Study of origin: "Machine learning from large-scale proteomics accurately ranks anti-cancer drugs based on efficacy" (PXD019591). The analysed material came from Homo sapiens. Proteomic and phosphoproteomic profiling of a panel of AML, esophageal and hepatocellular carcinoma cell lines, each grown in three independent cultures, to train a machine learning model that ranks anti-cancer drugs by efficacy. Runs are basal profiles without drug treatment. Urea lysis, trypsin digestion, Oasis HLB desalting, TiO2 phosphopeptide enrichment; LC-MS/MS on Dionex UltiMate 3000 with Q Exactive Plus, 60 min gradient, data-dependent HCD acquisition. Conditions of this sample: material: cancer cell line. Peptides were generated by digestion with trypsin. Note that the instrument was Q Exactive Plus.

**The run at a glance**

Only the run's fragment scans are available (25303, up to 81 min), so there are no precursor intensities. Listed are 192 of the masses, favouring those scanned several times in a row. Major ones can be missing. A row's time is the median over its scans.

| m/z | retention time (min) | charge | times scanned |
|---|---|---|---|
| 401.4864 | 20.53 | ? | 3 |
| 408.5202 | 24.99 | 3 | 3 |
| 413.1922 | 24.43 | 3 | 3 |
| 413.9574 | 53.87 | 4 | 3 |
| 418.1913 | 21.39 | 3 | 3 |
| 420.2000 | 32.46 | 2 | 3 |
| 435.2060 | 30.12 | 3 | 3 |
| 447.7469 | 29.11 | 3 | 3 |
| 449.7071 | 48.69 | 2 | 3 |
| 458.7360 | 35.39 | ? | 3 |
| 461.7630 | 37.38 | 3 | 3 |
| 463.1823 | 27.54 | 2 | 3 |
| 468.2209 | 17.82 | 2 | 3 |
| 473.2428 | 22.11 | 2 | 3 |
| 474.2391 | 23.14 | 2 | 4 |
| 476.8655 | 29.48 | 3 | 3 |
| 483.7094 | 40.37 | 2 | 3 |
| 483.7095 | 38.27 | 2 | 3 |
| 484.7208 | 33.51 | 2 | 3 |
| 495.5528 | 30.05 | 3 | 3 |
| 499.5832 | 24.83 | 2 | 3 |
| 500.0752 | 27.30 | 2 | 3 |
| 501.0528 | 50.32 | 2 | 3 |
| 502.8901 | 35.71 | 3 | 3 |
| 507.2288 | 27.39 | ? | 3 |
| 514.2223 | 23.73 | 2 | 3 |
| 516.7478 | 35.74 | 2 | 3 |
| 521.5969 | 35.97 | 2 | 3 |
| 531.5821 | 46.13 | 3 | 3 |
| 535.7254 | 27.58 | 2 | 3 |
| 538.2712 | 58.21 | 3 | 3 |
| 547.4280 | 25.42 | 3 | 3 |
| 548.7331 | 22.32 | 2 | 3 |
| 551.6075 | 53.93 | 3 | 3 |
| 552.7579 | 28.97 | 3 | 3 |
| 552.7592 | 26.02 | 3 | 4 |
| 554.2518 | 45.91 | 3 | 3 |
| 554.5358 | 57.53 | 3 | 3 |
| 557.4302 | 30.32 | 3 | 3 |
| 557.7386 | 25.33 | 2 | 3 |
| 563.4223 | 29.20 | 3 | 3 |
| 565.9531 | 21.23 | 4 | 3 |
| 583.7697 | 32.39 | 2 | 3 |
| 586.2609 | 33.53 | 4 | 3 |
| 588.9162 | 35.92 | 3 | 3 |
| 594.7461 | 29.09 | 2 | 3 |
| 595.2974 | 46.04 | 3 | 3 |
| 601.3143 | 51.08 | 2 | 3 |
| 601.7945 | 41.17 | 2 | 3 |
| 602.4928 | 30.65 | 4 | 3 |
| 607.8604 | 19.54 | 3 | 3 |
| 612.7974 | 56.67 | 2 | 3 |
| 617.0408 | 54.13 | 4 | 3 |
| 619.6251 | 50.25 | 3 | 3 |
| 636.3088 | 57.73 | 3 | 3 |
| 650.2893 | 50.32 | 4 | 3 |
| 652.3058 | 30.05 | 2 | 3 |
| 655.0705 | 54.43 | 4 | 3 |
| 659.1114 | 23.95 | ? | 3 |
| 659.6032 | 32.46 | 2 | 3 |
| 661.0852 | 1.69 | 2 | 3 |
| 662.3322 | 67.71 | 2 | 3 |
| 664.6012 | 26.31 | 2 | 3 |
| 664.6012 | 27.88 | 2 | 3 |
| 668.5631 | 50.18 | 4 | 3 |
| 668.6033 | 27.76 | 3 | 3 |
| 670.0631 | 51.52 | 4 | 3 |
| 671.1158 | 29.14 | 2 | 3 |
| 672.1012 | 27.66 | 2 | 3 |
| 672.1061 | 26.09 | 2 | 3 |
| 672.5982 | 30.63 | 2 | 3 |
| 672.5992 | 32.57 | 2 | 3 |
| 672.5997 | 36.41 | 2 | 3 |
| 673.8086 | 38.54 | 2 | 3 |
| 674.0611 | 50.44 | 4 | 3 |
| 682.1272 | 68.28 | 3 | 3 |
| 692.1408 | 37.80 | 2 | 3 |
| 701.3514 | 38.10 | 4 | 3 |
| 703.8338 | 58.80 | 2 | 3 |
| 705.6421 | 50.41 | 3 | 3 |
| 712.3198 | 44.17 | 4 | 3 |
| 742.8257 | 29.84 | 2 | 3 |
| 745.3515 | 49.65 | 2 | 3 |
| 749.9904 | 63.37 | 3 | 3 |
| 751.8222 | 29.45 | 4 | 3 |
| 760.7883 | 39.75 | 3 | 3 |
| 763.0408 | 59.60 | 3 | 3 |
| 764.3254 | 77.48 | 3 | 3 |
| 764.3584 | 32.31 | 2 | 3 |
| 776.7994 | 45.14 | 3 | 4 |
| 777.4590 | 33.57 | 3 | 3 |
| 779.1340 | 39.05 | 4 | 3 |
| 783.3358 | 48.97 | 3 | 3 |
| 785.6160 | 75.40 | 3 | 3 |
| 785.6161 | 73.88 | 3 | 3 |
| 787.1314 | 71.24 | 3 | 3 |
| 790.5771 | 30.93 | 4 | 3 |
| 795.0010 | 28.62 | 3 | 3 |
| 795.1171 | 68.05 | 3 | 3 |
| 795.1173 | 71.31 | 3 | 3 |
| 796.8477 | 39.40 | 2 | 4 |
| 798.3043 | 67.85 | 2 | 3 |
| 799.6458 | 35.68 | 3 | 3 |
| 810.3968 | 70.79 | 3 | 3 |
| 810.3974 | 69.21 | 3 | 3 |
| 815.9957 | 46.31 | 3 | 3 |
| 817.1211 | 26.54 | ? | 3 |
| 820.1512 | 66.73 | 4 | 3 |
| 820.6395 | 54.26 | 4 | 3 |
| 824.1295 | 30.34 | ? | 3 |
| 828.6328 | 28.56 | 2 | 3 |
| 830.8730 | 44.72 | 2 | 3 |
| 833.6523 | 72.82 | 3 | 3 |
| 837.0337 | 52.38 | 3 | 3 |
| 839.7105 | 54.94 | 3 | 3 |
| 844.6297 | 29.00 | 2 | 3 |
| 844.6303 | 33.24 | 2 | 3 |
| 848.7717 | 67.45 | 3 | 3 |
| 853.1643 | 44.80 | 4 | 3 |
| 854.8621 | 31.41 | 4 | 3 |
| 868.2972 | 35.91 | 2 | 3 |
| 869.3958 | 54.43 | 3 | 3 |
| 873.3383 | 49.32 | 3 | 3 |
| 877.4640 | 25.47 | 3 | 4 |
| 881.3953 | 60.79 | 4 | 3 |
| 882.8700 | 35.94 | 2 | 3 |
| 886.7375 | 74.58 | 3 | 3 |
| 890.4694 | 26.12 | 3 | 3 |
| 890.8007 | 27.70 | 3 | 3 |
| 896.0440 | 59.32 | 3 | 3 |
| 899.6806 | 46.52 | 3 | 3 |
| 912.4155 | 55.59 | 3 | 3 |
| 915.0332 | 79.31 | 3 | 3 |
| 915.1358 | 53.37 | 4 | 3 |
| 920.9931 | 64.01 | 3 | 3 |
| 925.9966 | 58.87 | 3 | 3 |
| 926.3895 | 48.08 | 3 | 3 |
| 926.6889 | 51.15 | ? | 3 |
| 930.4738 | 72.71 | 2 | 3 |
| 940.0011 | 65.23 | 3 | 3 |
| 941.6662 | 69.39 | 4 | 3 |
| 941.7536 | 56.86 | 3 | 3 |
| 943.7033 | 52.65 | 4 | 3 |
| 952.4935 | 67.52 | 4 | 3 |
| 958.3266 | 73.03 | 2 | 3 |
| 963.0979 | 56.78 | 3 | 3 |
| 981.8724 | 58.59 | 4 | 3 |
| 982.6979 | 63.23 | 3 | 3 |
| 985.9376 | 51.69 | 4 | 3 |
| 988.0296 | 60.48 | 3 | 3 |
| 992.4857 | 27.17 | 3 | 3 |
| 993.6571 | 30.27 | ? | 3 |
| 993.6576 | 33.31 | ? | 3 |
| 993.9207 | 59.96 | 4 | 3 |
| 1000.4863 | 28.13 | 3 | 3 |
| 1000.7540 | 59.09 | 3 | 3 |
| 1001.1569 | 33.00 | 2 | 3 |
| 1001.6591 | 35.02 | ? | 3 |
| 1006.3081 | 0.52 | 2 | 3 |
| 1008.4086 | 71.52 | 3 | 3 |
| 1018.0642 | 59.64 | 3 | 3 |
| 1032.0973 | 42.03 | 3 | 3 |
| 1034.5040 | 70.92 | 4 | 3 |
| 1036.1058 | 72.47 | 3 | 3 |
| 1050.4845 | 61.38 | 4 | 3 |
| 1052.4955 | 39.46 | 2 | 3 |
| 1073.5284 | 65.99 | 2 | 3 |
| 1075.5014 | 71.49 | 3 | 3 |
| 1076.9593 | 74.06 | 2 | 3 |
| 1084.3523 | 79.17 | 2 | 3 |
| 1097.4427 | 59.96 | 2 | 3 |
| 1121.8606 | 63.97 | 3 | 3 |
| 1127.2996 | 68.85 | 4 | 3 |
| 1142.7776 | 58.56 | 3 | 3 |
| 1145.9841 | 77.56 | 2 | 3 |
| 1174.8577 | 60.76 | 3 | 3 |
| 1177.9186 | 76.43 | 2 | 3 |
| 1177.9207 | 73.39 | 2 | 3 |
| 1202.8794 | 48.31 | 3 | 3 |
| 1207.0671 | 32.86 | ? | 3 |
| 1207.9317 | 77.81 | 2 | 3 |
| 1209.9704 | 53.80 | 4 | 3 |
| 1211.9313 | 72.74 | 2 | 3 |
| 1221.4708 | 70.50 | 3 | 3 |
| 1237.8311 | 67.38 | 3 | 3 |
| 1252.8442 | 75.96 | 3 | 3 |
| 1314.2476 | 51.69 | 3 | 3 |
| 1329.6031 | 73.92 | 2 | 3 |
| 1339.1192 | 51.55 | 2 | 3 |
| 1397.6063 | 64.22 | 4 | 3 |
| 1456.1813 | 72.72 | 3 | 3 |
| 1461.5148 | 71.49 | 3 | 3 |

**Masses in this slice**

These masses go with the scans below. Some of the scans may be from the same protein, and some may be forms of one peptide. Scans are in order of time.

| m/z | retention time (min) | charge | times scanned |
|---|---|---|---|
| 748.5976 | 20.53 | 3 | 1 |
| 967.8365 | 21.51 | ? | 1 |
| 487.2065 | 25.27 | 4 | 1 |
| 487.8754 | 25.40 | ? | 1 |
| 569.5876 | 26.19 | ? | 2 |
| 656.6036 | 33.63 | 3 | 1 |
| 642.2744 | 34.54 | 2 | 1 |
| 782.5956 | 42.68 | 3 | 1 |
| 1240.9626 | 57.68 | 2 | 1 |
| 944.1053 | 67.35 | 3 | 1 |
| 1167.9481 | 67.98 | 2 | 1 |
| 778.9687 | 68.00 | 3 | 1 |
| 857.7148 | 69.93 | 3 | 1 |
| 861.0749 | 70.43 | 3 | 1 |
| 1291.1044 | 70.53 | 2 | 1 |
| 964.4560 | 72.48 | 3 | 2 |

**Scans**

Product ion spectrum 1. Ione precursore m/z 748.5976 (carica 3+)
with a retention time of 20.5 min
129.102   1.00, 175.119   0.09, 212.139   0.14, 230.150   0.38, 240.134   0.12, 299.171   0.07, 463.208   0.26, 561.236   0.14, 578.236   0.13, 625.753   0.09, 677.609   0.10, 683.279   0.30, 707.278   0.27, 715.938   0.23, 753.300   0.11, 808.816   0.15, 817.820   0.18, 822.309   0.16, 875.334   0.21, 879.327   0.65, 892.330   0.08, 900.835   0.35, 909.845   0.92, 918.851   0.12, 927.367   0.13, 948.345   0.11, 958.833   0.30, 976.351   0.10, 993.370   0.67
Proposed peptides:
  TKS[Phospho]DES[Phospho]GEEKNGDEDC[Carbamidomethyl]QR: good, 90%
  T[Phospho]KSDES[Phospho]GEEKNGDEDC[Carbamidomethyl]QR: speculative, 5%
Annotated peaks (first sequence):
129.102   1.00 = unknown, 175.119   0.09 = y1, 212.139   0.14 = b2-H2O, 230.150   0.38 = b2, 240.134   0.12 = unknown, 299.171   0.07 = b3-H3PO4, 463.208   0.26 = y3, 561.236   0.14 = y9^2+, 578.236   0.13 = y4, 625.753   0.09 = y10^2+, 677.609   0.10 = unknown, 683.279   0.30 = unknown, 707.278   0.27 = y5, 715.938   0.23 = precursor-H3PO4^3+, 753.300   0.11 = y13-H3PO4^2+, 808.816   0.15 = unknown, 817.820   0.18 = y14-H3PO4^2+, 822.309   0.16 = y6, 875.334   0.21 = y15-H3PO4^2+, 879.327   0.65 = y7, 892.330   0.08 = unknown, 900.835   0.35 = unknown, 909.845   0.92 = unknown, 918.851   0.12 = unknown, 927.367   0.13 = unknown, 948.345   0.11 = unknown, 958.833   0.30 = y16-H3PO4^2+, 976.351   0.10 = y8-NH3, 993.370   0.67 = y8

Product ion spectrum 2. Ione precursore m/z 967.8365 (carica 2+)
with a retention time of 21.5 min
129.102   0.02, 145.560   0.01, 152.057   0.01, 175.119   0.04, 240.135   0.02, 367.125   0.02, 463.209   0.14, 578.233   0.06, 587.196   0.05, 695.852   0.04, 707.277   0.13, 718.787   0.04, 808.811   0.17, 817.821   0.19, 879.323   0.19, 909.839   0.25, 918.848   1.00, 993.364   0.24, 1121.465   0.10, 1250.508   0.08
Compared with scan 1, the neutral mass is about 309.11 Da lighter. Recurring here: scan 1's y1, y3, y4, y5, y7 and y8.
Proposed peptides:
  SDES[Phospho]GEEKNGDEDC[Carbamidomethyl]QR: good, 90%
  S[Phospho]DESGEEKNGDEDC[Carbamidomethyl]QR: speculative, 5%
Annotated peaks (first sequence):
129.102   0.02 = unknown, 145.560   0.01 = unknown, 152.057   0.01 = unknown, 175.119   0.04 = y1, 240.135   0.02 = unknown, 367.125   0.02 = unknown, 463.209   0.14 = y3, 578.233   0.06 = y4, 587.196   0.05 = b6-H3PO4, 695.852   0.04 = unknown, 707.277   0.13 = y5, 718.787   0.04 = y12^2+, 808.811   0.17 = unknown, 817.821   0.19 = y14-H3PO4^2+, 879.323   0.19 = y7, 909.839   0.25 = unknown, 918.848   1.00 = precursor-H3PO4^2+, 993.364   0.24 = y8, 1121.465   0.10 = y9, 1250.508   0.08 = y10

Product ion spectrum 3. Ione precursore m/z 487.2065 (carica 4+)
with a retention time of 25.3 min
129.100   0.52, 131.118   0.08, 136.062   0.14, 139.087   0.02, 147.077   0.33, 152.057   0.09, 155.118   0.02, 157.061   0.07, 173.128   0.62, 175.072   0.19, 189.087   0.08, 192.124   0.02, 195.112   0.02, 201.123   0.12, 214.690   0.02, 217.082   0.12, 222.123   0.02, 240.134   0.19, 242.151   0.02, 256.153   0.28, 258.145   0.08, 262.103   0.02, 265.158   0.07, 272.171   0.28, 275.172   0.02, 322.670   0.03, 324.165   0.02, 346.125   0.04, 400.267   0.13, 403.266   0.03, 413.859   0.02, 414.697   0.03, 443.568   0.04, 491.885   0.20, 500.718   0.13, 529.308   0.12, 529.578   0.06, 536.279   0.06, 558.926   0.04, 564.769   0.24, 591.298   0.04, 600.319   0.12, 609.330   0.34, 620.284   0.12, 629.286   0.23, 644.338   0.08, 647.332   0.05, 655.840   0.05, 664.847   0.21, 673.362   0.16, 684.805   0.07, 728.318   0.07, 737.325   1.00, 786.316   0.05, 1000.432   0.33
Proposed peptides:
  SSSISEEKGDS[Phospho]DDEKPR: firm, 99%
Annotated peaks:
129.100   0.52 = unknown, 131.118   0.08 = unknown, 136.062   0.14 = unknown, 139.087   0.02 = unknown, 147.077   0.33 = a2, 152.057   0.09 = unknown, 155.118   0.02 = unknown, 157.061   0.07 = b2-H2O, 173.128   0.62 = SI-CO internal, 175.072   0.19 = b2, 189.087   0.08 = SE-CO internal, 192.124   0.02 = y3-NH3^2+, 195.112   0.02 = unknown, 201.123   0.12 = SI internal, 214.690   0.02 = unknown, 217.082   0.12 = SE internal, 222.123   0.02 = unknown, 240.134   0.19 = EK-H2O internal, 242.151   0.02 = unknown, 256.153   0.28 = y4-H2O^2+, 258.145   0.08 = EK internal, 262.103   0.02 = b3, 265.158   0.07 = y4^2+, 272.171   0.28 = y2, 275.172   0.02 = unknown, 322.670   0.03 = y5^2+, 324.165   0.02 = unknown, 346.125   0.04 = SEE internal, 400.267   0.13 = y3, 403.266   0.03 = unknown, 413.859   0.02 = unknown, 414.697   0.03 = y7-H3PO4^2+, 443.568   0.04 = unknown, 491.885   0.20 = unknown, 500.718   0.13 = y9-H3PO4^2+, 529.308   0.12 = y4, 529.578   0.06 = unknown, 536.279   0.06 = unknown, 558.926   0.04 = unknown, 564.769   0.24 = y10-H3PO4^2+, 591.298   0.04 = unknown, 600.319   0.12 = unknown, 609.330   0.34 = unknown, 620.284   0.12 = unknown, 629.286   0.23 = y11-H3PO4^2+, 644.338   0.08 = y5, 647.332   0.05 = unknown, 655.840   0.05 = unknown, 664.847   0.21 = unknown, 673.362   0.16 = unknown, 684.805   0.07 = unknown, 728.318   0.07 = unknown, 737.325   1.00 = y13-H3PO4^2+, 786.316   0.05 = y13^2+, 1000.432   0.33 = y9-H3PO4

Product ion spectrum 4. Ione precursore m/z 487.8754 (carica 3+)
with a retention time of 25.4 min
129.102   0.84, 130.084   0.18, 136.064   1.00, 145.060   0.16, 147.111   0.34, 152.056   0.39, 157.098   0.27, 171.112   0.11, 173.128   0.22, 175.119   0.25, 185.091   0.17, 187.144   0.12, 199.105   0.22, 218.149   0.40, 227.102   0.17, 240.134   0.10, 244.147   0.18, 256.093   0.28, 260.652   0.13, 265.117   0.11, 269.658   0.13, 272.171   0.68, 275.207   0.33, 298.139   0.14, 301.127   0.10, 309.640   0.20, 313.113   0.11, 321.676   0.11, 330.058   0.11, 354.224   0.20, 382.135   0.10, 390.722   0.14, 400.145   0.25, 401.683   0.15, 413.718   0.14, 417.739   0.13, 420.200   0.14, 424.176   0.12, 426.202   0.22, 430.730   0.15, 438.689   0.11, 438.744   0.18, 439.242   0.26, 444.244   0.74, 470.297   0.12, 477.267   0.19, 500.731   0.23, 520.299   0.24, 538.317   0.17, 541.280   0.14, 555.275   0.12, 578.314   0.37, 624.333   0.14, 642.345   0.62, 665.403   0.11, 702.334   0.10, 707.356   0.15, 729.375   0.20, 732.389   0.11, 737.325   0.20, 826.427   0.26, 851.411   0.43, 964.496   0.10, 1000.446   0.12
Proposed peptides:
  SGS[Phospho]GEIGSETSDKK: good, 85%
  S[Phospho]GSGEIGSETSDKK: speculative, 15%
Annotated peaks (first sequence):
129.102   0.84 = y1-H2O, 130.084   0.18 = y1-NH3, 136.064   1.00 = unknown, 145.060   0.16 = b2, 147.111   0.34 = y1, 152.056   0.39 = unknown, 157.098   0.27 = unknown, 171.112   0.11 = unknown, 173.128   0.22 = unknown, 175.119   0.25 = unknown, 185.091   0.17 = unknown, 187.144   0.12 = unknown, 199.105   0.22 = unknown, 218.149   0.40 = unknown, 227.102   0.17 = unknown, 240.134   0.10 = unknown, 244.147   0.18 = unknown, 256.093   0.28 = unknown, 260.652   0.13 = unknown, 265.117   0.11 = unknown, 269.658   0.13 = unknown, 272.171   0.68 = unknown, 275.207   0.33 = y2, 298.139   0.14 = unknown, 301.127   0.10 = unknown, 309.640   0.20 = unknown, 313.113   0.11 = unknown, 321.676   0.11 = unknown, 330.058   0.11 = unknown, 354.224   0.20 = unknown, 382.135   0.10 = unknown, 390.722   0.14 = unknown, 400.145   0.25 = b5-H3PO4, 401.683   0.15 = unknown, 413.718   0.14 = unknown, 417.739   0.13 = unknown, 420.200   0.14 = unknown, 424.176   0.12 = unknown, 426.202   0.22 = unknown, 430.730   0.15 = unknown, 438.689   0.11 = unknown, 438.744   0.18 = unknown, 439.242   0.26 = unknown, 444.244   0.74 = unknown, 470.297   0.12 = unknown, 477.267   0.19 = y4, 500.731   0.23 = unknown, 520.299   0.24 = unknown, 538.317   0.17 = unknown, 541.280   0.14 = unknown, 555.275   0.12 = unknown, 578.314   0.37 = y5, 624.333   0.14 = unknown, 642.345   0.62 = unknown, 665.403   0.11 = unknown, 702.334   0.10 = unknown, 707.356   0.15 = y6, 729.375   0.20 = unknown, 732.389   0.11 = unknown, 737.325   0.20 = unknown, 826.427   0.26 = unknown, 851.411   0.43 = y8, 964.496   0.10 = y9, 1000.446   0.12 = unknown

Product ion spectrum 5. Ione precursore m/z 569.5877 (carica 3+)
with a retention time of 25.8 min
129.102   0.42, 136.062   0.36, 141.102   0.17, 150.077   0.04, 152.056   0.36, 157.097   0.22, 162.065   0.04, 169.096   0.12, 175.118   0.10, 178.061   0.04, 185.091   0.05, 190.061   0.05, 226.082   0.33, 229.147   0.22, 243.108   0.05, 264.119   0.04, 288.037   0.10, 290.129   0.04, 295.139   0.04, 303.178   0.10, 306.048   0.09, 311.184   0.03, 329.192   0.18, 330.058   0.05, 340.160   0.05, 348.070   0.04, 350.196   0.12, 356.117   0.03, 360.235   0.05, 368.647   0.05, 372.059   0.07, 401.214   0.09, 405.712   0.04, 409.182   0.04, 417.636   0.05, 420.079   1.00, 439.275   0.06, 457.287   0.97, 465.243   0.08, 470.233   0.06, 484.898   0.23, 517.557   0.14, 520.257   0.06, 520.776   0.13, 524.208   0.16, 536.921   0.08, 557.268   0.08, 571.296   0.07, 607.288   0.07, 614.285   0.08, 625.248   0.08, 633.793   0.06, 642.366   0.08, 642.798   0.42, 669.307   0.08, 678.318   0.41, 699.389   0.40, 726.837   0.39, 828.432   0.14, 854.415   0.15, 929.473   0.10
Proposed peptides:
  GVPAGNS[Phospho]DTEGGQPGRK: firm, 99%
Annotated peaks:
129.102   0.42 = a2, 136.062   0.36 = unknown, 141.102   0.17 = PA-CO internal, 150.077   0.04 = unknown, 152.056   0.36 = unknown, 157.097   0.22 = b2, 162.065   0.04 = unknown, 169.096   0.12 = PA internal, 175.118   0.10 = unknown, 178.061   0.04 = unknown, 185.091   0.05 = unknown, 190.061   0.05 = unknown, 226.082   0.33 = unknown, 229.147   0.22 = y4^2+, 243.108   0.05 = AGN internal, 264.119   0.04 = unknown, 288.037   0.10 = unknown, 290.129   0.04 = unknown, 295.139   0.04 = unknown, 303.178   0.10 = unknown, 306.048   0.09 = unknown, 311.184   0.03 = PGR internal, 329.192   0.18 = unknown, 330.058   0.05 = unknown, 340.160   0.05 = PAGN internal, 348.070   0.04 = unknown, 350.196   0.12 = y7^2+, 356.117   0.03 = unknown, 360.235   0.05 = y3, 368.647   0.05 = unknown, 372.059   0.07 = unknown, 401.214   0.09 = unknown, 405.712   0.04 = y8-H2O^2+, 409.182   0.04 = unknown, 417.636   0.05 = unknown, 420.079   1.00 = unknown, 439.275   0.06 = y4-H2O, 457.287   0.97 = y4, 465.243   0.08 = y9^2+, 470.233   0.06 = unknown, 484.898   0.23 = unknown, 517.557   0.14 = y15^3+, 520.257   0.06 = unknown, 520.776   0.13 = unknown, 524.208   0.16 = unknown, 536.921   0.08 = unknown, 557.268   0.08 = y11-H3PO4^2+, 571.296   0.07 = unknown, 607.288   0.07 = unknown, 614.285   0.08 = y12-H3PO4^2+, 625.248   0.08 = unknown, 633.793   0.06 = unknown, 642.366   0.08 = y6, 642.798   0.42 = y13-H3PO4^2+, 669.307   0.08 = unknown, 678.318   0.41 = y14-H3PO4^2+, 699.389   0.40 = y7, 726.837   0.39 = y15-H3PO4^2+, 828.432   0.14 = y8, 854.415   0.15 = unknown, 929.473   0.10 = y9

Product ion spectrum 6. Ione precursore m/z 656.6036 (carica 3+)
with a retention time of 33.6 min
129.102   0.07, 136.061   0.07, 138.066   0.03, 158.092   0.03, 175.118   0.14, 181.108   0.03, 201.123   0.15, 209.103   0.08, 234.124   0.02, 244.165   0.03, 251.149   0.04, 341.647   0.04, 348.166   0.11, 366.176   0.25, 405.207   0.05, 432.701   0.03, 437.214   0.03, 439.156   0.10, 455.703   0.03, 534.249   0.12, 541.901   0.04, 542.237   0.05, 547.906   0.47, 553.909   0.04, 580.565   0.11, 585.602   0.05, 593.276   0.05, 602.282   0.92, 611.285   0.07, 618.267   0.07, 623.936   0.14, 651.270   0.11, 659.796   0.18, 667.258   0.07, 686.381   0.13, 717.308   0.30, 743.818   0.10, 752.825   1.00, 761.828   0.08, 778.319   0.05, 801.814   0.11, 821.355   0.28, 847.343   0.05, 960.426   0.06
Proposed peptides:
  DLHADDSRIS[Phospho]EDETER: firm, 98%
Annotated peaks:
129.102   0.07 = unknown, 136.061   0.07 = unknown, 138.066   0.03 = unknown, 158.092   0.03 = y1-NH3, 175.118   0.14 = y1, 181.108   0.03 = HA-CO internal, 201.123   0.15 = a2, 209.103   0.08 = HA internal, 234.124   0.02 = unknown, 244.165   0.03 = unknown, 251.149   0.04 = LH internal, 341.647   0.04 = unknown, 348.166   0.11 = b3-H2O, 366.176   0.25 = b3, 405.207   0.05 = y3, 432.701   0.03 = unknown, 437.214   0.03 = b4, 439.156   0.10 = HADD internal, 455.703   0.03 = b8^2+, 534.249   0.12 = y4, 541.901   0.04 = unknown, 542.237   0.05 = unknown, 547.906   0.47 = unknown, 553.909   0.04 = unknown, 580.565   0.11 = y14^3+, 585.602   0.05 = unknown, 593.276   0.05 = unknown, 602.282   0.92 = y10-H3PO4^2+, 611.285   0.07 = unknown, 618.267   0.07 = unknown, 623.936   0.14 = unknown, 651.270   0.11 = y10^2+, 659.796   0.18 = y11-H3PO4^2+, 667.258   0.07 = unknown, 686.381   0.13 = unknown, 717.308   0.30 = y12-H3PO4^2+, 743.818   0.10 = unknown, 752.825   1.00 = y13-H3PO4^2+, 761.828   0.08 = unknown, 778.319   0.05 = y6, 801.814   0.11 = y13^2+, 821.355   0.28 = y14-H3PO4^2+, 847.343   0.05 = y7-H3PO4, 960.426   0.06 = y8-H3PO4

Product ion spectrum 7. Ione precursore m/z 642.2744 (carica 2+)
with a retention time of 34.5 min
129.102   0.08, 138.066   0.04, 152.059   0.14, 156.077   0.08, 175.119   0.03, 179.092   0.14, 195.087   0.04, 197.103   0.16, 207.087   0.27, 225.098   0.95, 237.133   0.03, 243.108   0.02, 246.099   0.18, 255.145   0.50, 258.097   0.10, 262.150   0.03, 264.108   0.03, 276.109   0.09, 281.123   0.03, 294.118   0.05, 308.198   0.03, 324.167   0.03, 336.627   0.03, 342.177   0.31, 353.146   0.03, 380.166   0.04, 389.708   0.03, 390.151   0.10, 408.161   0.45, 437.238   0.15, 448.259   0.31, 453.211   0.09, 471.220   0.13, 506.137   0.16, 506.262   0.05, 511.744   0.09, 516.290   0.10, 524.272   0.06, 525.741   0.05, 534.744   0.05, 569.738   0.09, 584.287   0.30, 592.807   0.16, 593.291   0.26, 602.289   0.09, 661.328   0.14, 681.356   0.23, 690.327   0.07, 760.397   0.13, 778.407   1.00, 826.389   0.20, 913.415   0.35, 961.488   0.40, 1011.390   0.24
Proposed peptides:
  HSS[Phospho]NPPLESHV: good, 90%
  HS[Phospho]SNPPLESHV: speculative, 5%
Annotated peaks (first sequence):
129.102   0.08 = unknown, 138.066   0.04 = unknown, 152.059   0.14 = unknown, 156.077   0.08 = unknown, 175.119   0.03 = unknown, 179.092   0.14 = unknown, 195.087   0.04 = unknown, 197.103   0.16 = a2, 207.087   0.27 = b2-H2O, 225.098   0.95 = b2, 237.133   0.03 = y2-H2O, 243.108   0.02 = unknown, 246.099   0.18 = unknown, 255.145   0.50 = y2, 258.097   0.10 = unknown, 262.150   0.03 = unknown, 264.108   0.03 = unknown, 276.109   0.09 = unknown, 281.123   0.03 = unknown, 294.118   0.05 = b3-H3PO4, 308.198   0.03 = PPL internal, 324.167   0.03 = y3-H2O, 336.627   0.03 = unknown, 342.177   0.31 = y3, 353.146   0.03 = unknown, 380.166   0.04 = unknown, 389.708   0.03 = y7^2+, 390.151   0.10 = unknown, 408.161   0.45 = b4-H3PO4, 437.238   0.15 = PPLE internal, 448.259   0.31 = unknown, 453.211   0.09 = y4-H2O, 471.220   0.13 = y4, 506.137   0.16 = b4, 506.262   0.05 = unknown, 511.744   0.09 = unknown, 516.290   0.10 = unknown, 524.272   0.06 = PPLES internal, 525.741   0.05 = unknown, 534.744   0.05 = b10-H3PO4^2+, 569.738   0.09 = unknown, 584.287   0.30 = unknown, 592.807   0.16 = unknown, 593.291   0.26 = precursor-H3PO4^2+, 602.289   0.09 = unknown, 661.328   0.14 = PPLESH internal, 681.356   0.23 = y6, 690.327   0.07 = unknown, 760.397   0.13 = y7-H2O, 778.407   1.00 = y7, 826.389   0.20 = unknown, 913.415   0.35 = unknown, 961.488   0.40 = unknown, 1011.390   0.24 = b9-H2O

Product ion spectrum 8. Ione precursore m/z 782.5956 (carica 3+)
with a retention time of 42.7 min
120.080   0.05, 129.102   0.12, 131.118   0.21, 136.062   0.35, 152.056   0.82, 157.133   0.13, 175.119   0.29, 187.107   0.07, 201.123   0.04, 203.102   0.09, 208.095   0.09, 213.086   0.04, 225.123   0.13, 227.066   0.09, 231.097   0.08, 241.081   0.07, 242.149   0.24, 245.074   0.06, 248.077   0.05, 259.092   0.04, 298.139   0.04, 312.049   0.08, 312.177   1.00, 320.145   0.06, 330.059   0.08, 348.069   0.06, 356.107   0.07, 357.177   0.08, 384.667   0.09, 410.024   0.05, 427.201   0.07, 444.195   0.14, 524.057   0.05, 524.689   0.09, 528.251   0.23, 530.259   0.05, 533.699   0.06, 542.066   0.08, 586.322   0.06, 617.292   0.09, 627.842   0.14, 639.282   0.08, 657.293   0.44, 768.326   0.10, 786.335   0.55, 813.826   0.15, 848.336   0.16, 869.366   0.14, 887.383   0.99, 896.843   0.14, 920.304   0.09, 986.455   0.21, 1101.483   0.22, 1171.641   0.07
Proposed peptides:
  LQDS[Phospho]S[Phospho]S[Phospho]EEEDVTEETDHR: good, 95%
Annotated peaks:
120.080   0.05 = unknown, 129.102   0.12 = unknown, 131.118   0.21 = unknown, 136.062   0.35 = unknown, 152.056   0.82 = unknown, 157.133   0.13 = unknown, 175.119   0.29 = y1, 187.107   0.07 = unknown, 201.123   0.04 = VT internal, 203.102   0.09 = TE-CO internal, 208.095   0.09 = unknown, 213.086   0.04 = TE-H2O internal, 225.123   0.13 = b2-NH3, 227.066   0.09 = ED-H2O internal, 231.097   0.08 = TE internal, 241.081   0.07 = EE-H2O internal, 242.149   0.24 = b2, 245.074   0.06 = ED internal, 248.077   0.05 = unknown, 259.092   0.04 = EE internal, 298.139   0.04 = unknown, 312.049   0.08 = unknown, 312.177   1.00 = y2, 320.145   0.06 = y5-H2O^2+, 330.059   0.08 = unknown, 348.069   0.06 = unknown, 356.107   0.07 = unknown, 357.177   0.08 = b3, 384.667   0.09 = y6-H2O^2+, 410.024   0.05 = unknown, 427.201   0.07 = y3, 444.195   0.14 = y7^2+, 524.057   0.05 = unknown, 524.689   0.09 = unknown, 528.251   0.23 = y4, 530.259   0.05 = unknown, 533.699   0.06 = unknown, 542.066   0.08 = unknown, 586.322   0.06 = unknown, 617.292   0.09 = unknown, 627.842   0.14 = unknown, 639.282   0.08 = y5-H2O, 657.293   0.44 = y5, 768.326   0.10 = y6-H2O, 786.335   0.55 = y6, 813.826   0.15 = unknown, 848.336   0.16 = unknown, 869.366   0.14 = y7-H2O, 887.383   0.99 = y7, 896.843   0.14 = unknown, 920.304   0.09 = unknown, 986.455   0.21 = y8, 1101.483   0.22 = y9, 1171.641   0.07 = unknown

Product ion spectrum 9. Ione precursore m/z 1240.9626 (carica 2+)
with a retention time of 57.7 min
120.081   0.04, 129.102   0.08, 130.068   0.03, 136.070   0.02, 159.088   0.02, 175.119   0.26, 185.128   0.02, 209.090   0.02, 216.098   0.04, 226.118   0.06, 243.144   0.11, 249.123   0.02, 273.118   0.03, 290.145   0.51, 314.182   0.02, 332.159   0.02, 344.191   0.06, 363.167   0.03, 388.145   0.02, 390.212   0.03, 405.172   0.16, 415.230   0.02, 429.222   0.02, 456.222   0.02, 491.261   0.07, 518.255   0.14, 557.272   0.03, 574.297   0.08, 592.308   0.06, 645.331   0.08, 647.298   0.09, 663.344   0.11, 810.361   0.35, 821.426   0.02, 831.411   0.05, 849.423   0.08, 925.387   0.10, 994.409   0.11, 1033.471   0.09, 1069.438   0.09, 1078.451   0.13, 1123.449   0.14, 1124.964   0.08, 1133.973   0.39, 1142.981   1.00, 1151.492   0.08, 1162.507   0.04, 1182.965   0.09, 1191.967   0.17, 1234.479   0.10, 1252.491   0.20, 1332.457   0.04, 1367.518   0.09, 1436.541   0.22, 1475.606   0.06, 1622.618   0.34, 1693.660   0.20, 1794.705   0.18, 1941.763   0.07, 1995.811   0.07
Proposed peptides:
  KNTFTAWS[Phospho]DEES[Phospho]DYEIDDR: firm, 99%
Annotated peaks:
120.081   0.04 = immonium F, 129.102   0.08 = unknown, 130.068   0.03 = unknown, 136.070   0.02 = unknown, 159.088   0.02 = unknown, 175.119   0.26 = y1, 185.128   0.02 = unknown, 209.090   0.02 = unknown, 216.098   0.04 = NT internal, 226.118   0.06 = b2-NH3, 243.144   0.11 = b2, 249.123   0.02 = TF internal, 273.118   0.03 = y2-NH3, 290.145   0.51 = y2, 314.182   0.02 = unknown, 332.159   0.02 = unknown, 344.191   0.06 = b3, 363.167   0.03 = NTF internal, 388.145   0.02 = y3-NH3, 390.212   0.03 = unknown, 405.172   0.16 = y3, 415.230   0.02 = unknown, 429.222   0.02 = unknown, 456.222   0.02 = unknown, 491.261   0.07 = b4, 518.255   0.14 = y4, 557.272   0.03 = unknown, 574.297   0.08 = b5-H2O, 592.308   0.06 = b5, 645.331   0.08 = b6-H2O, 647.298   0.09 = y5, 663.344   0.11 = b6, 810.361   0.35 = y6, 821.426   0.02 = a7, 831.411   0.05 = b7-H2O, 849.423   0.08 = b7, 925.387   0.10 = y7, 994.409   0.11 = y8-H3PO4, 1033.471   0.09 = b9-H3PO4, 1069.438   0.09 = unknown, 1078.451   0.13 = unknown, 1123.449   0.14 = y9-H3PO4, 1124.964   0.08 = unknown, 1133.973   0.39 = unknown, 1142.981   1.00 = unknown, 1151.492   0.08 = unknown, 1162.507   0.04 = b10-H3PO4, 1182.965   0.09 = unknown, 1191.967   0.17 = precursor-H3PO4^2+, 1234.479   0.10 = unknown, 1252.491   0.20 = y10-H3PO4, 1332.457   0.04 = y10-H2O, 1367.518   0.09 = y11-H3PO4, 1436.541   0.22 = unknown, 1475.606   0.06 = unknown, 1622.618   0.34 = unknown, 1693.660   0.20 = unknown, 1794.705   0.18 = unknown, 1941.763   0.07 = unknown, 1995.811   0.07 = unknown

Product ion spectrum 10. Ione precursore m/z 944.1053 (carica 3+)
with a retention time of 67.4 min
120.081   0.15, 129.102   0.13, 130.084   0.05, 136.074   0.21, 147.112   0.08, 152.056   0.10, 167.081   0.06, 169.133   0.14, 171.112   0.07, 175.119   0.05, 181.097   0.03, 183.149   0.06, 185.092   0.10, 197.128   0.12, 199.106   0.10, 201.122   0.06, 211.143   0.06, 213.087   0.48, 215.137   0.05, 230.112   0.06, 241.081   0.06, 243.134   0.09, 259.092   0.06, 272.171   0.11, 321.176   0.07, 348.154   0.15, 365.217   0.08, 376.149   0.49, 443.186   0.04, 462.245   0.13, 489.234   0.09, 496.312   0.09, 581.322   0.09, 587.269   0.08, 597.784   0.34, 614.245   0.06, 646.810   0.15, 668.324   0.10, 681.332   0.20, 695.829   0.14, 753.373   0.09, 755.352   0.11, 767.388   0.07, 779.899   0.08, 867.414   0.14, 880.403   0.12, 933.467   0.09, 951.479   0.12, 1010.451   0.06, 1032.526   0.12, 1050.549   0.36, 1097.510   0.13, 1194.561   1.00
Proposed peptides:
  SPVSESVS[Phospho]PVVPDYLPTENGDFLSSK: tentative, 50%
  S[Phospho]PVSESVSPVVPDYLPTENGDFLSSK: speculative, 30%
Annotated peaks (first sequence):
120.081   0.15 = immonium F, 129.102   0.13 = y1-H2O, 130.084   0.05 = y1-NH3, 136.074   0.21 = immonium Y, 147.112   0.08 = y1, 152.056   0.10 = unknown, 167.081   0.06 = b2-H2O, 169.133   0.14 = PV-CO internal, 171.112   0.07 = PT-CO internal, 175.119   0.05 = unknown, 181.097   0.03 = PT-H2O internal, 183.149   0.06 = LP-CO internal, 185.092   0.10 = b2, 197.128   0.12 = PV internal, 199.106   0.10 = PT internal, 201.122   0.06 = LS internal, 211.143   0.06 = LP internal, 213.087   0.48 = PD internal, 215.137   0.05 = unknown, 230.112   0.06 = unknown, 241.081   0.06 = unknown, 243.134   0.09 = unknown, 259.092   0.06 = unknown, 272.171   0.11 = unknown, 321.176   0.07 = y3, 348.154   0.15 = unknown, 365.217   0.08 = unknown, 376.149   0.49 = PDY internal, 443.186   0.04 = unknown, 462.245   0.13 = unknown, 489.234   0.09 = PDYL internal, 496.312   0.09 = unknown, 581.322   0.09 = y5, 587.269   0.08 = b6, 597.784   0.34 = y11^2+, 614.245   0.06 = unknown, 646.810   0.15 = unknown, 668.324   0.10 = b7-H2O, 681.332   0.20 = unknown, 695.829   0.14 = unknown, 753.373   0.09 = y7, 755.352   0.11 = b8-H3PO4, 767.388   0.07 = unknown, 779.899   0.08 = unknown, 867.414   0.14 = y8, 880.403   0.12 = unknown, 933.467   0.09 = unknown, 951.479   0.12 = b10-H3PO4, 1010.451   0.06 = unknown, 1032.526   0.12 = unknown, 1050.549   0.36 = b11-H3PO4, 1097.510   0.13 = y10, 1194.561   1.00 = y11

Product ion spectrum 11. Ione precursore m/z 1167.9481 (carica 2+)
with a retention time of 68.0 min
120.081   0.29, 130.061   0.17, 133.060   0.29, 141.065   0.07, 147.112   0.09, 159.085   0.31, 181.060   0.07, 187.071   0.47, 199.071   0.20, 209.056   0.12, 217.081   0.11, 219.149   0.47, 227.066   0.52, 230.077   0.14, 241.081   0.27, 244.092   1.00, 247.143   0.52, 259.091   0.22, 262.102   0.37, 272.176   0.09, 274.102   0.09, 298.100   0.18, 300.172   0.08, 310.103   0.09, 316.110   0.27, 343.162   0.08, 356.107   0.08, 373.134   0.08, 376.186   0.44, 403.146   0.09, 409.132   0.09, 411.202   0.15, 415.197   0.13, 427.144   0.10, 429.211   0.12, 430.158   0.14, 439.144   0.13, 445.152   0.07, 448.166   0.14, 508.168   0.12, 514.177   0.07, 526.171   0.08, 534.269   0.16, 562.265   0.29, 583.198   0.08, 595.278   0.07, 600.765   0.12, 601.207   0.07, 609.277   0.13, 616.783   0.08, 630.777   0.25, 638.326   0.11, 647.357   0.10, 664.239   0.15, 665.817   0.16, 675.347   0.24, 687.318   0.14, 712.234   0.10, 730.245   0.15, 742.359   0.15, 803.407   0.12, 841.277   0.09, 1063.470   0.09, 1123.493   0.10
Proposed peptides:
  FVEWLQNAEEES[Phospho]ESEGEEN: good, 95%
Annotated peaks:
120.081   0.29 = immonium F, 130.061   0.17 = unknown, 133.060   0.29 = y1, 141.065   0.07 = unknown, 147.112   0.09 = unknown, 159.085   0.31 = unknown, 181.060   0.07 = unknown, 187.071   0.47 = unknown, 199.071   0.20 = unknown, 209.056   0.12 = unknown, 217.081   0.11 = unknown, 219.149   0.47 = a2, 227.066   0.52 = unknown, 230.077   0.14 = unknown, 241.081   0.27 = unknown, 244.092   1.00 = y2-H2O, 247.143   0.52 = b2, 259.091   0.22 = unknown, 262.102   0.37 = y2, 272.176   0.09 = unknown, 274.102   0.09 = SEG internal, 298.100   0.18 = EGE-H2O internal, 300.172   0.08 = unknown, 310.103   0.09 = unknown, 316.110   0.27 = EGE internal, 343.162   0.08 = unknown, 356.107   0.08 = unknown, 373.134   0.08 = y3-H2O, 376.186   0.44 = b3, 403.146   0.09 = ESEG internal, 409.132   0.09 = unknown, 411.202   0.15 = EWL-H2O internal, 415.197   0.13 = VEW internal, 427.144   0.10 = unknown, 429.211   0.12 = EWL internal, 430.158   0.14 = y4-H2O, 439.144   0.13 = unknown, 445.152   0.07 = EGEE internal, 448.166   0.14 = y4, 508.168   0.12 = unknown, 514.177   0.07 = unknown, 526.171   0.08 = unknown, 534.269   0.16 = a4, 562.265   0.29 = b4, 583.198   0.08 = unknown, 595.278   0.07 = unknown, 600.765   0.12 = unknown, 601.207   0.07 = unknown, 609.277   0.13 = unknown, 616.783   0.08 = unknown, 630.777   0.25 = unknown, 638.326   0.11 = unknown, 647.357   0.10 = a5, 664.239   0.15 = y6, 665.817   0.16 = unknown, 675.347   0.24 = b5, 687.318   0.14 = unknown, 712.234   0.10 = unknown, 730.245   0.15 = unknown, 742.359   0.15 = unknown, 803.407   0.12 = b6, 841.277   0.09 = unknown, 1063.470   0.09 = unknown, 1123.493   0.10 = unknown

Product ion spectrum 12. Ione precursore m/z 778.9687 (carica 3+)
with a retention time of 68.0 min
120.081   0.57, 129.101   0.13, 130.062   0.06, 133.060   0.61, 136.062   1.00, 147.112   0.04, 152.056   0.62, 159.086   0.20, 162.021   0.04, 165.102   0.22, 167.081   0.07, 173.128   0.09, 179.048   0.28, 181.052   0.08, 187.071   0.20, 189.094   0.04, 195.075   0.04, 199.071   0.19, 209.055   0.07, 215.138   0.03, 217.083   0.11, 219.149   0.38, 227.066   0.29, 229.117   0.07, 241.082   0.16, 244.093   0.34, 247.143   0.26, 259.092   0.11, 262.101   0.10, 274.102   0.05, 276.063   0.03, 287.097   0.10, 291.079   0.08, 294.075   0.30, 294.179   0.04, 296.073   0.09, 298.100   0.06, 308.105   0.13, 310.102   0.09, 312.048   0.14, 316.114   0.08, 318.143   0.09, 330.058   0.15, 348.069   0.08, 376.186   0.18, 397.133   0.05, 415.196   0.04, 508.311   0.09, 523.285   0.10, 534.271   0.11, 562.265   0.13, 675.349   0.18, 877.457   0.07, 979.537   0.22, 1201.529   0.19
The same neutral mass as scan 11, in a different charge state and at about the same time. A modification may sit on another residue here, which would move the fragments between the two sites. Shared peaks include scan 11's b2, b3, b4, b5, y1 and y2.
Proposed peptides:
  FVEWLQNAEEESES[Phospho]EGEEN: tentative, 50%
  FVEWLQNAEEES[Phospho]ESEGEEN: tentative, 40%
Annotated peaks (first sequence):
120.081   0.57 = immonium F, 129.101   0.13 = unknown, 130.062   0.06 = unknown, 133.060   0.61 = y1, 136.062   1.00 = unknown, 147.112   0.04 = unknown, 152.056   0.62 = unknown, 159.086   0.20 = unknown, 162.021   0.04 = unknown, 165.102   0.22 = unknown, 167.081   0.07 = unknown, 173.128   0.09 = unknown, 179.048   0.28 = unknown, 181.052   0.08 = unknown, 187.071   0.20 = unknown, 189.094   0.04 = unknown, 195.075   0.04 = unknown, 199.071   0.19 = unknown, 209.055   0.07 = unknown, 215.138   0.03 = unknown, 217.083   0.11 = unknown, 219.149   0.38 = a2, 227.066   0.29 = unknown, 229.117   0.07 = unknown, 241.082   0.16 = unknown, 244.093   0.34 = y2-H2O, 247.143   0.26 = b2, 259.092   0.11 = unknown, 262.101   0.10 = y2, 274.102   0.05 = unknown, 276.063   0.03 = unknown, 287.097   0.10 = unknown, 291.079   0.08 = unknown, 294.075   0.30 = unknown, 294.179   0.04 = unknown, 296.073   0.09 = unknown, 298.100   0.06 = EGE-H2O internal, 308.105   0.13 = unknown, 310.102   0.09 = unknown, 312.048   0.14 = unknown, 316.114   0.08 = EGE internal, 318.143   0.09 = unknown, 330.058   0.15 = unknown, 348.069   0.08 = unknown, 376.186   0.18 = b3, 397.133   0.05 = unknown, 415.196   0.04 = VEW internal, 508.311   0.09 = unknown, 523.285   0.10 = unknown, 534.271   0.11 = a4, 562.265   0.13 = b4, 675.349   0.18 = b5, 877.457   0.07 = unknown, 979.537   0.22 = unknown, 1201.529   0.19 = unknown

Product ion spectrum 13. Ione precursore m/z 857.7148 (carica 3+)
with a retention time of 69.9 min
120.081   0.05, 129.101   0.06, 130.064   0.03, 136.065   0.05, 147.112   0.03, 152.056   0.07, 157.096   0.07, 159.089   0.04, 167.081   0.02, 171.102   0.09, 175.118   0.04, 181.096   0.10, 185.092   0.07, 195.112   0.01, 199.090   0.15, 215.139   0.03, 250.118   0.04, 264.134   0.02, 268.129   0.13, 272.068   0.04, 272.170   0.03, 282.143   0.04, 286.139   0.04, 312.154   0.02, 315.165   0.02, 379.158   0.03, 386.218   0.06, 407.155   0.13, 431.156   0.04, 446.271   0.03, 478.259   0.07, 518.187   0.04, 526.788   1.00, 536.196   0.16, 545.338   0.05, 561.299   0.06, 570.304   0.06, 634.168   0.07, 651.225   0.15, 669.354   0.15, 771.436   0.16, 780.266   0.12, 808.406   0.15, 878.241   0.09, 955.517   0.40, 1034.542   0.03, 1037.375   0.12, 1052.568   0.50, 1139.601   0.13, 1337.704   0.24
Proposed peptides:
  [Gln->pyro-Glu]-QPS[Phospho]EEDEWAVPTSPPSPEVGTIR: firm, 99%
Annotated peaks:
120.081   0.05 = unknown, 129.101   0.06 = VG-CO internal, 130.064   0.03 = unknown, 136.065   0.05 = unknown, 147.112   0.03 = unknown, 152.056   0.07 = unknown, 157.096   0.07 = VG internal, 159.089   0.04 = unknown, 167.081   0.02 = SP-H2O internal, 171.102   0.09 = unknown, 175.118   0.04 = y1, 181.096   0.10 = a2, 185.092   0.07 = SP internal, 195.112   0.01 = PP internal, 199.090   0.15 = unknown, 215.139   0.03 = TI internal, 250.118   0.04 = unknown, 264.134   0.02 = SPP-H2O internal, 268.129   0.13 = PTS-H2O internal, 272.068   0.04 = unknown, 272.170   0.03 = unknown, 282.143   0.04 = SPP internal, 286.139   0.04 = PTS internal, 312.154   0.02 = unknown, 315.165   0.02 = unknown, 379.158   0.03 = unknown, 386.218   0.06 = y7^2+, 407.155   0.13 = b4-H3PO4, 431.156   0.04 = DEW internal, 446.271   0.03 = y4, 478.259   0.07 = y9^2+, 518.187   0.04 = unknown, 526.788   1.00 = y10^2+, 536.196   0.16 = b5-H3PO4, 545.338   0.05 = y5, 561.299   0.06 = y11-H2O^2+, 570.304   0.06 = y11^2+, 634.168   0.07 = b5, 651.225   0.15 = b6-H3PO4, 669.354   0.15 = y13^2+, 771.436   0.16 = y7, 780.266   0.12 = b7-H3PO4, 808.406   0.15 = unknown, 878.241   0.09 = b7, 955.517   0.40 = y9, 1034.542   0.03 = unknown, 1037.375   0.12 = b9-H3PO4, 1052.568   0.50 = y10, 1139.601   0.13 = y11, 1337.704   0.24 = y13

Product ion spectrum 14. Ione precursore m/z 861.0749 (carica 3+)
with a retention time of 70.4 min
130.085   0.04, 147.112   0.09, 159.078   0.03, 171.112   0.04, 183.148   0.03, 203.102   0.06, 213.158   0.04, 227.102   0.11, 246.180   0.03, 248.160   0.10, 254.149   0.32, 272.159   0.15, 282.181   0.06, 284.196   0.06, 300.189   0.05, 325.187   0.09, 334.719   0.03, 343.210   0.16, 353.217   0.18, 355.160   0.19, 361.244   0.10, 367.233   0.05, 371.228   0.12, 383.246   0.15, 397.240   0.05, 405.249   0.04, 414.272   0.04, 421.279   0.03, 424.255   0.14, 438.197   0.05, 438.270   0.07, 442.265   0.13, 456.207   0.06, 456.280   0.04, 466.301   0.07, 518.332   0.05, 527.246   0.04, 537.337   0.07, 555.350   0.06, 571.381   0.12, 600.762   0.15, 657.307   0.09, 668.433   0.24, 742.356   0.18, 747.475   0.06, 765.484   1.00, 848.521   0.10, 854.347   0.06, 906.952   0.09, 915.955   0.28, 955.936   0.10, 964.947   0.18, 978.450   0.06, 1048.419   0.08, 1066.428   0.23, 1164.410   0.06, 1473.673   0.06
Proposed peptides:
  ASLVALPEQTAS[Phospho]EEET[Phospho]PPPLLTK: fair, 80%
  ASLVALPEQT[Phospho]ASEEET[Phospho]PPPLLTK: speculative, 15%
Annotated peaks (first sequence):
130.085   0.04 = y1-NH3, 147.112   0.09 = y1, 159.078   0.03 = b2, 171.112   0.04 = VA internal, 183.148   0.03 = unknown, 203.102   0.06 = unknown, 213.158   0.04 = LV internal, 227.102   0.11 = PE internal, 246.180   0.03 = unknown, 248.160   0.10 = y2, 254.149   0.32 = b3-H2O, 272.159   0.15 = b3, 282.181   0.06 = ALP internal, 284.196   0.06 = LVA internal, 300.189   0.05 = SLV internal, 325.187   0.09 = unknown, 334.719   0.03 = y6^2+, 343.210   0.16 = unknown, 353.217   0.18 = b4-H2O, 355.160   0.19 = PEQ internal, 361.244   0.10 = y3, 367.233   0.05 = unknown, 371.228   0.12 = b4, 383.246   0.15 = y7^2+, 397.240   0.05 = unknown, 405.249   0.04 = PPPL internal, 414.272   0.04 = a5, 421.279   0.03 = PPLL internal, 424.255   0.14 = b5-H2O, 438.197   0.05 = unknown, 438.270   0.07 = unknown, 442.265   0.13 = b5, 456.207   0.06 = PEQT internal, 456.280   0.04 = unknown, 466.301   0.07 = unknown, 518.332   0.05 = PPPLL internal, 527.246   0.04 = PEQTA internal, 537.337   0.07 = b6-H2O, 555.350   0.06 = b6, 571.381   0.12 = y5, 600.762   0.15 = unknown, 657.307   0.09 = unknown, 668.433   0.24 = y6, 742.356   0.18 = unknown, 747.475   0.06 = y7-H2O, 765.484   1.00 = y7, 848.521   0.10 = y8-H3PO4, 854.347   0.06 = unknown, 906.952   0.09 = unknown, 915.955   0.28 = unknown, 955.936   0.10 = unknown, 964.947   0.18 = y17-H3PO4^2+, 978.450   0.06 = unknown, 1048.419   0.08 = unknown, 1066.428   0.23 = unknown, 1164.410   0.06 = unknown, 1473.673   0.06 = y13-H3PO4

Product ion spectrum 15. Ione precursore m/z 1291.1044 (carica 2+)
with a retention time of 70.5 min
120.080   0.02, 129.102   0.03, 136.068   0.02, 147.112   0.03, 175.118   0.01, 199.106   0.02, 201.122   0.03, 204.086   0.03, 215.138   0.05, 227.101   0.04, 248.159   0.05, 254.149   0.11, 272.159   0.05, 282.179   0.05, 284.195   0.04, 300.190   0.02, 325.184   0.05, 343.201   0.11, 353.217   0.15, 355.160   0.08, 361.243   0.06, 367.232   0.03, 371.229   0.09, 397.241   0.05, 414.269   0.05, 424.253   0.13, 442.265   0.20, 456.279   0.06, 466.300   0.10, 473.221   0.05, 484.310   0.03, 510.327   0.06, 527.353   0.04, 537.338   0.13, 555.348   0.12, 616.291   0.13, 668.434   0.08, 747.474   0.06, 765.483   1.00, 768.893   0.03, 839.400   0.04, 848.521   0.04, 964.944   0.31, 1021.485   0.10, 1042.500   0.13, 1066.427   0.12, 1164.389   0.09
Proposed peptides:
  ASLVALPEQTAS[Phospho]EEET[Phospho]PPPLLTK: tentative, 55%
  ASLVALPEQT[Phospho]ASEEET[Phospho]PPPLLTK: speculative, 35%
Annotated peaks (first sequence):
120.080   0.02 = unknown, 129.102   0.03 = y1-H2O, 136.068   0.02 = unknown, 147.112   0.03 = y1, 175.118   0.01 = unknown, 199.106   0.02 = PE-CO internal, 201.122   0.03 = SL internal, 204.086   0.03 = unknown, 215.138   0.05 = LT internal, 227.101   0.04 = PE internal, 248.159   0.05 = y2, 254.149   0.11 = b3-H2O, 272.159   0.05 = b3, 282.179   0.05 = ALP internal, 284.195   0.04 = LVA internal, 300.190   0.02 = SLV internal, 325.184   0.05 = unknown, 343.201   0.11 = unknown, 353.217   0.15 = b4-H2O, 355.160   0.08 = PEQ internal, 361.243   0.06 = y3, 367.232   0.03 = unknown, 371.229   0.09 = b4, 397.241   0.05 = unknown, 414.269   0.05 = a5, 424.253   0.13 = b5-H2O, 442.265   0.20 = b5, 456.279   0.06 = unknown, 466.300   0.10 = unknown, 473.221   0.05 = unknown, 484.310   0.03 = unknown, 510.327   0.06 = unknown, 527.353   0.04 = a6, 537.338   0.13 = b6-H2O, 555.348   0.12 = b6, 616.291   0.13 = unknown, 668.434   0.08 = y6, 747.474   0.06 = y7-H2O, 765.483   1.00 = y7, 768.893   0.03 = unknown, 839.400   0.04 = unknown, 848.521   0.04 = y8-H3PO4, 964.944   0.31 = y17-H3PO4^2+, 1021.485   0.10 = y18-H3PO4^2+, 1042.500   0.13 = unknown, 1066.427   0.12 = unknown, 1164.389   0.09 = unknown

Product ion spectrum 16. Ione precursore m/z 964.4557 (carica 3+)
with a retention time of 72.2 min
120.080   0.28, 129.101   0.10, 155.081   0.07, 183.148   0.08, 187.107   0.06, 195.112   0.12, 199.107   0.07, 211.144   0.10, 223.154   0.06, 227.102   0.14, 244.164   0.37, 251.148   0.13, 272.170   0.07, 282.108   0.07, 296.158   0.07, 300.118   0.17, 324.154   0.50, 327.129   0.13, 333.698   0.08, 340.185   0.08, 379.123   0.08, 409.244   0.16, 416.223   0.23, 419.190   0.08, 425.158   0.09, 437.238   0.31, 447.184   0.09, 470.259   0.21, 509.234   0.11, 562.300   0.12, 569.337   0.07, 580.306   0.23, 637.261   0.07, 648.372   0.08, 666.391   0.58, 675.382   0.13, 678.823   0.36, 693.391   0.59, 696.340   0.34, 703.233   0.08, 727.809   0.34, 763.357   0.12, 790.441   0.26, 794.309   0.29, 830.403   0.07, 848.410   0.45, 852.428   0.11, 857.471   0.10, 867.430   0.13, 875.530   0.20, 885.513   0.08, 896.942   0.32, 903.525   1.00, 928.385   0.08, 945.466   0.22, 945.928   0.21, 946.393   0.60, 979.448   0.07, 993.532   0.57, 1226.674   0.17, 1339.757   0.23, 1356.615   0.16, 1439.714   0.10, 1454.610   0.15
Proposed peptides:
  HLLTDLPLPPELPGGDLS[Phospho]PPDS[Phospho]PEPK: good, 90%
Annotated peaks:
120.080   0.28 = unknown, 129.101   0.10 = y1-H2O, 155.081   0.07 = PG internal, 183.148   0.08 = LP-CO internal, 187.107   0.06 = y3^2+, 195.112   0.12 = PP internal, 199.107   0.07 = PE-CO internal, 211.144   0.10 = LP internal, 223.154   0.06 = a2, 227.102   0.14 = PE internal, 244.164   0.37 = y2, 251.148   0.13 = b2, 272.170   0.07 = unknown, 282.108   0.07 = unknown, 296.158   0.07 = unknown, 300.118   0.17 = unknown, 324.154   0.50 = PPE internal, 327.129   0.13 = PGGD internal, 333.698   0.08 = unknown, 340.185   0.08 = PEL internal, 379.123   0.08 = unknown, 409.244   0.16 = unknown, 416.223   0.23 = unknown, 419.190   0.08 = unknown, 425.158   0.09 = unknown, 437.238   0.31 = LPPE internal, 447.184   0.09 = unknown, 470.259   0.21 = y4, 509.234   0.11 = unknown, 562.300   0.12 = b5-H2O, 569.337   0.07 = unknown, 580.306   0.23 = b5, 637.261   0.07 = y5, 648.372   0.08 = unknown, 666.391   0.58 = unknown, 675.382   0.13 = b6-H2O, 678.823   0.36 = unknown, 693.391   0.59 = b6, 696.340   0.34 = unknown, 703.233   0.08 = PPDS[Phospho]PE internal, 727.809   0.34 = y14-H3PO4^2+, 763.357   0.12 = unknown, 790.441   0.26 = b7, 794.309   0.29 = unknown, 830.403   0.07 = unknown, 848.410   0.45 = y8-H3PO4, 852.428   0.11 = unknown, 857.471   0.10 = unknown, 867.430   0.13 = unknown, 875.530   0.20 = a8, 885.513   0.08 = b8-H2O, 896.942   0.32 = unknown, 903.525   1.00 = b8, 928.385   0.08 = y8-H2O, 945.466   0.22 = unknown, 945.928   0.21 = y18-H3PO4^2+, 946.393   0.60 = y8, 979.448   0.07 = unknown, 993.532   0.57 = unknown, 1226.674   0.17 = b11, 1339.757   0.23 = b12, 1356.615   0.16 = unknown, 1439.714   0.10 = unknown, 1454.610   0.15 = y14-H3PO4

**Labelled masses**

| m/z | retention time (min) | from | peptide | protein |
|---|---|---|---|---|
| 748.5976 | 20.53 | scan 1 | TKS[Phospho]DES[Phospho]GEEKNGDEDC[Carbamidomethyl]QR (site uncertain) | LARP1 |
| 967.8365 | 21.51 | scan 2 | SDES[Phospho]GEEKNGDEDC[Carbamidomethyl]QR (site uncertain) | LARP1 |
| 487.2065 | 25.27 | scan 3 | SSSISEEKGDS[Phospho]DDEKPR | ACIN1 |
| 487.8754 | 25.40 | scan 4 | SGS[Phospho]GEIGSETSDKK (site uncertain) | BLTP3B |
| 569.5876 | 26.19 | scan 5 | GVPAGNS[Phospho]DTEGGQPGRK | ACIN1 |
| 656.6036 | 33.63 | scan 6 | DLHADDSRIS[Phospho]EDETER | ACIN1 |
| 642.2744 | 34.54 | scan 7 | HSS[Phospho]NPPLESHV (site uncertain) | LARP1 |
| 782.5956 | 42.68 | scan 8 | LQDS[Phospho]S[Phospho]S[Phospho]EEEDVTEETDHR | NOL8 |
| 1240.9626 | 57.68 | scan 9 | KNTFTAWS[Phospho]DEES[Phospho]DYEIDDR | LARP1 |
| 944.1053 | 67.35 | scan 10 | SPVSESVS[Phospho]PVVPDYLPTENGDFLSSK (uncertain) | BLTP3B, if the peptide is right |
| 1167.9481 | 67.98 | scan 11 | FVEWLQNAEEES[Phospho]ESEGEEN | BZW2 |
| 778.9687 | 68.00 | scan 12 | FVEWLQNAEEESES[Phospho]EGEEN (site uncertain) | BZW2 |
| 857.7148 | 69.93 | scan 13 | [Gln->pyro-Glu]-QPS[Phospho]EEDEWAVPTSPPSPEVGTIR | TBKBP1 |
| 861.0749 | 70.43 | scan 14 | ASLVALPEQTAS[Phospho]EEET[Phospho]PPPLLTK (site uncertain) | ACIN1 |
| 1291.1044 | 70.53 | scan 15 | ASLVALPEQTAS[Phospho]EEET[Phospho]PPPLLTK (site uncertain) | ACIN1 |
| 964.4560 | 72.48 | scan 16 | HLLTDLPLPPELPGGDLS[Phospho]PPDS[Phospho]PEPK | CDK12 |

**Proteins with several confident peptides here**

- Scans 1, 2, 7 and 9: 4 peptides of La-related protein 1 (LARP1, Q6PKG0). These scans cover residues 223-240, 620-638 and 822-832 of its 1096 residues.
- Scans 3, 5, 6, 14 and 15: 4 peptides of Apoptotic chromatin condensation inducer in the nucleus (ACIN1, Q9UKV3). These scans cover residues 206-222, 399-421, 832-848 and 889-904 of its 1341 residues.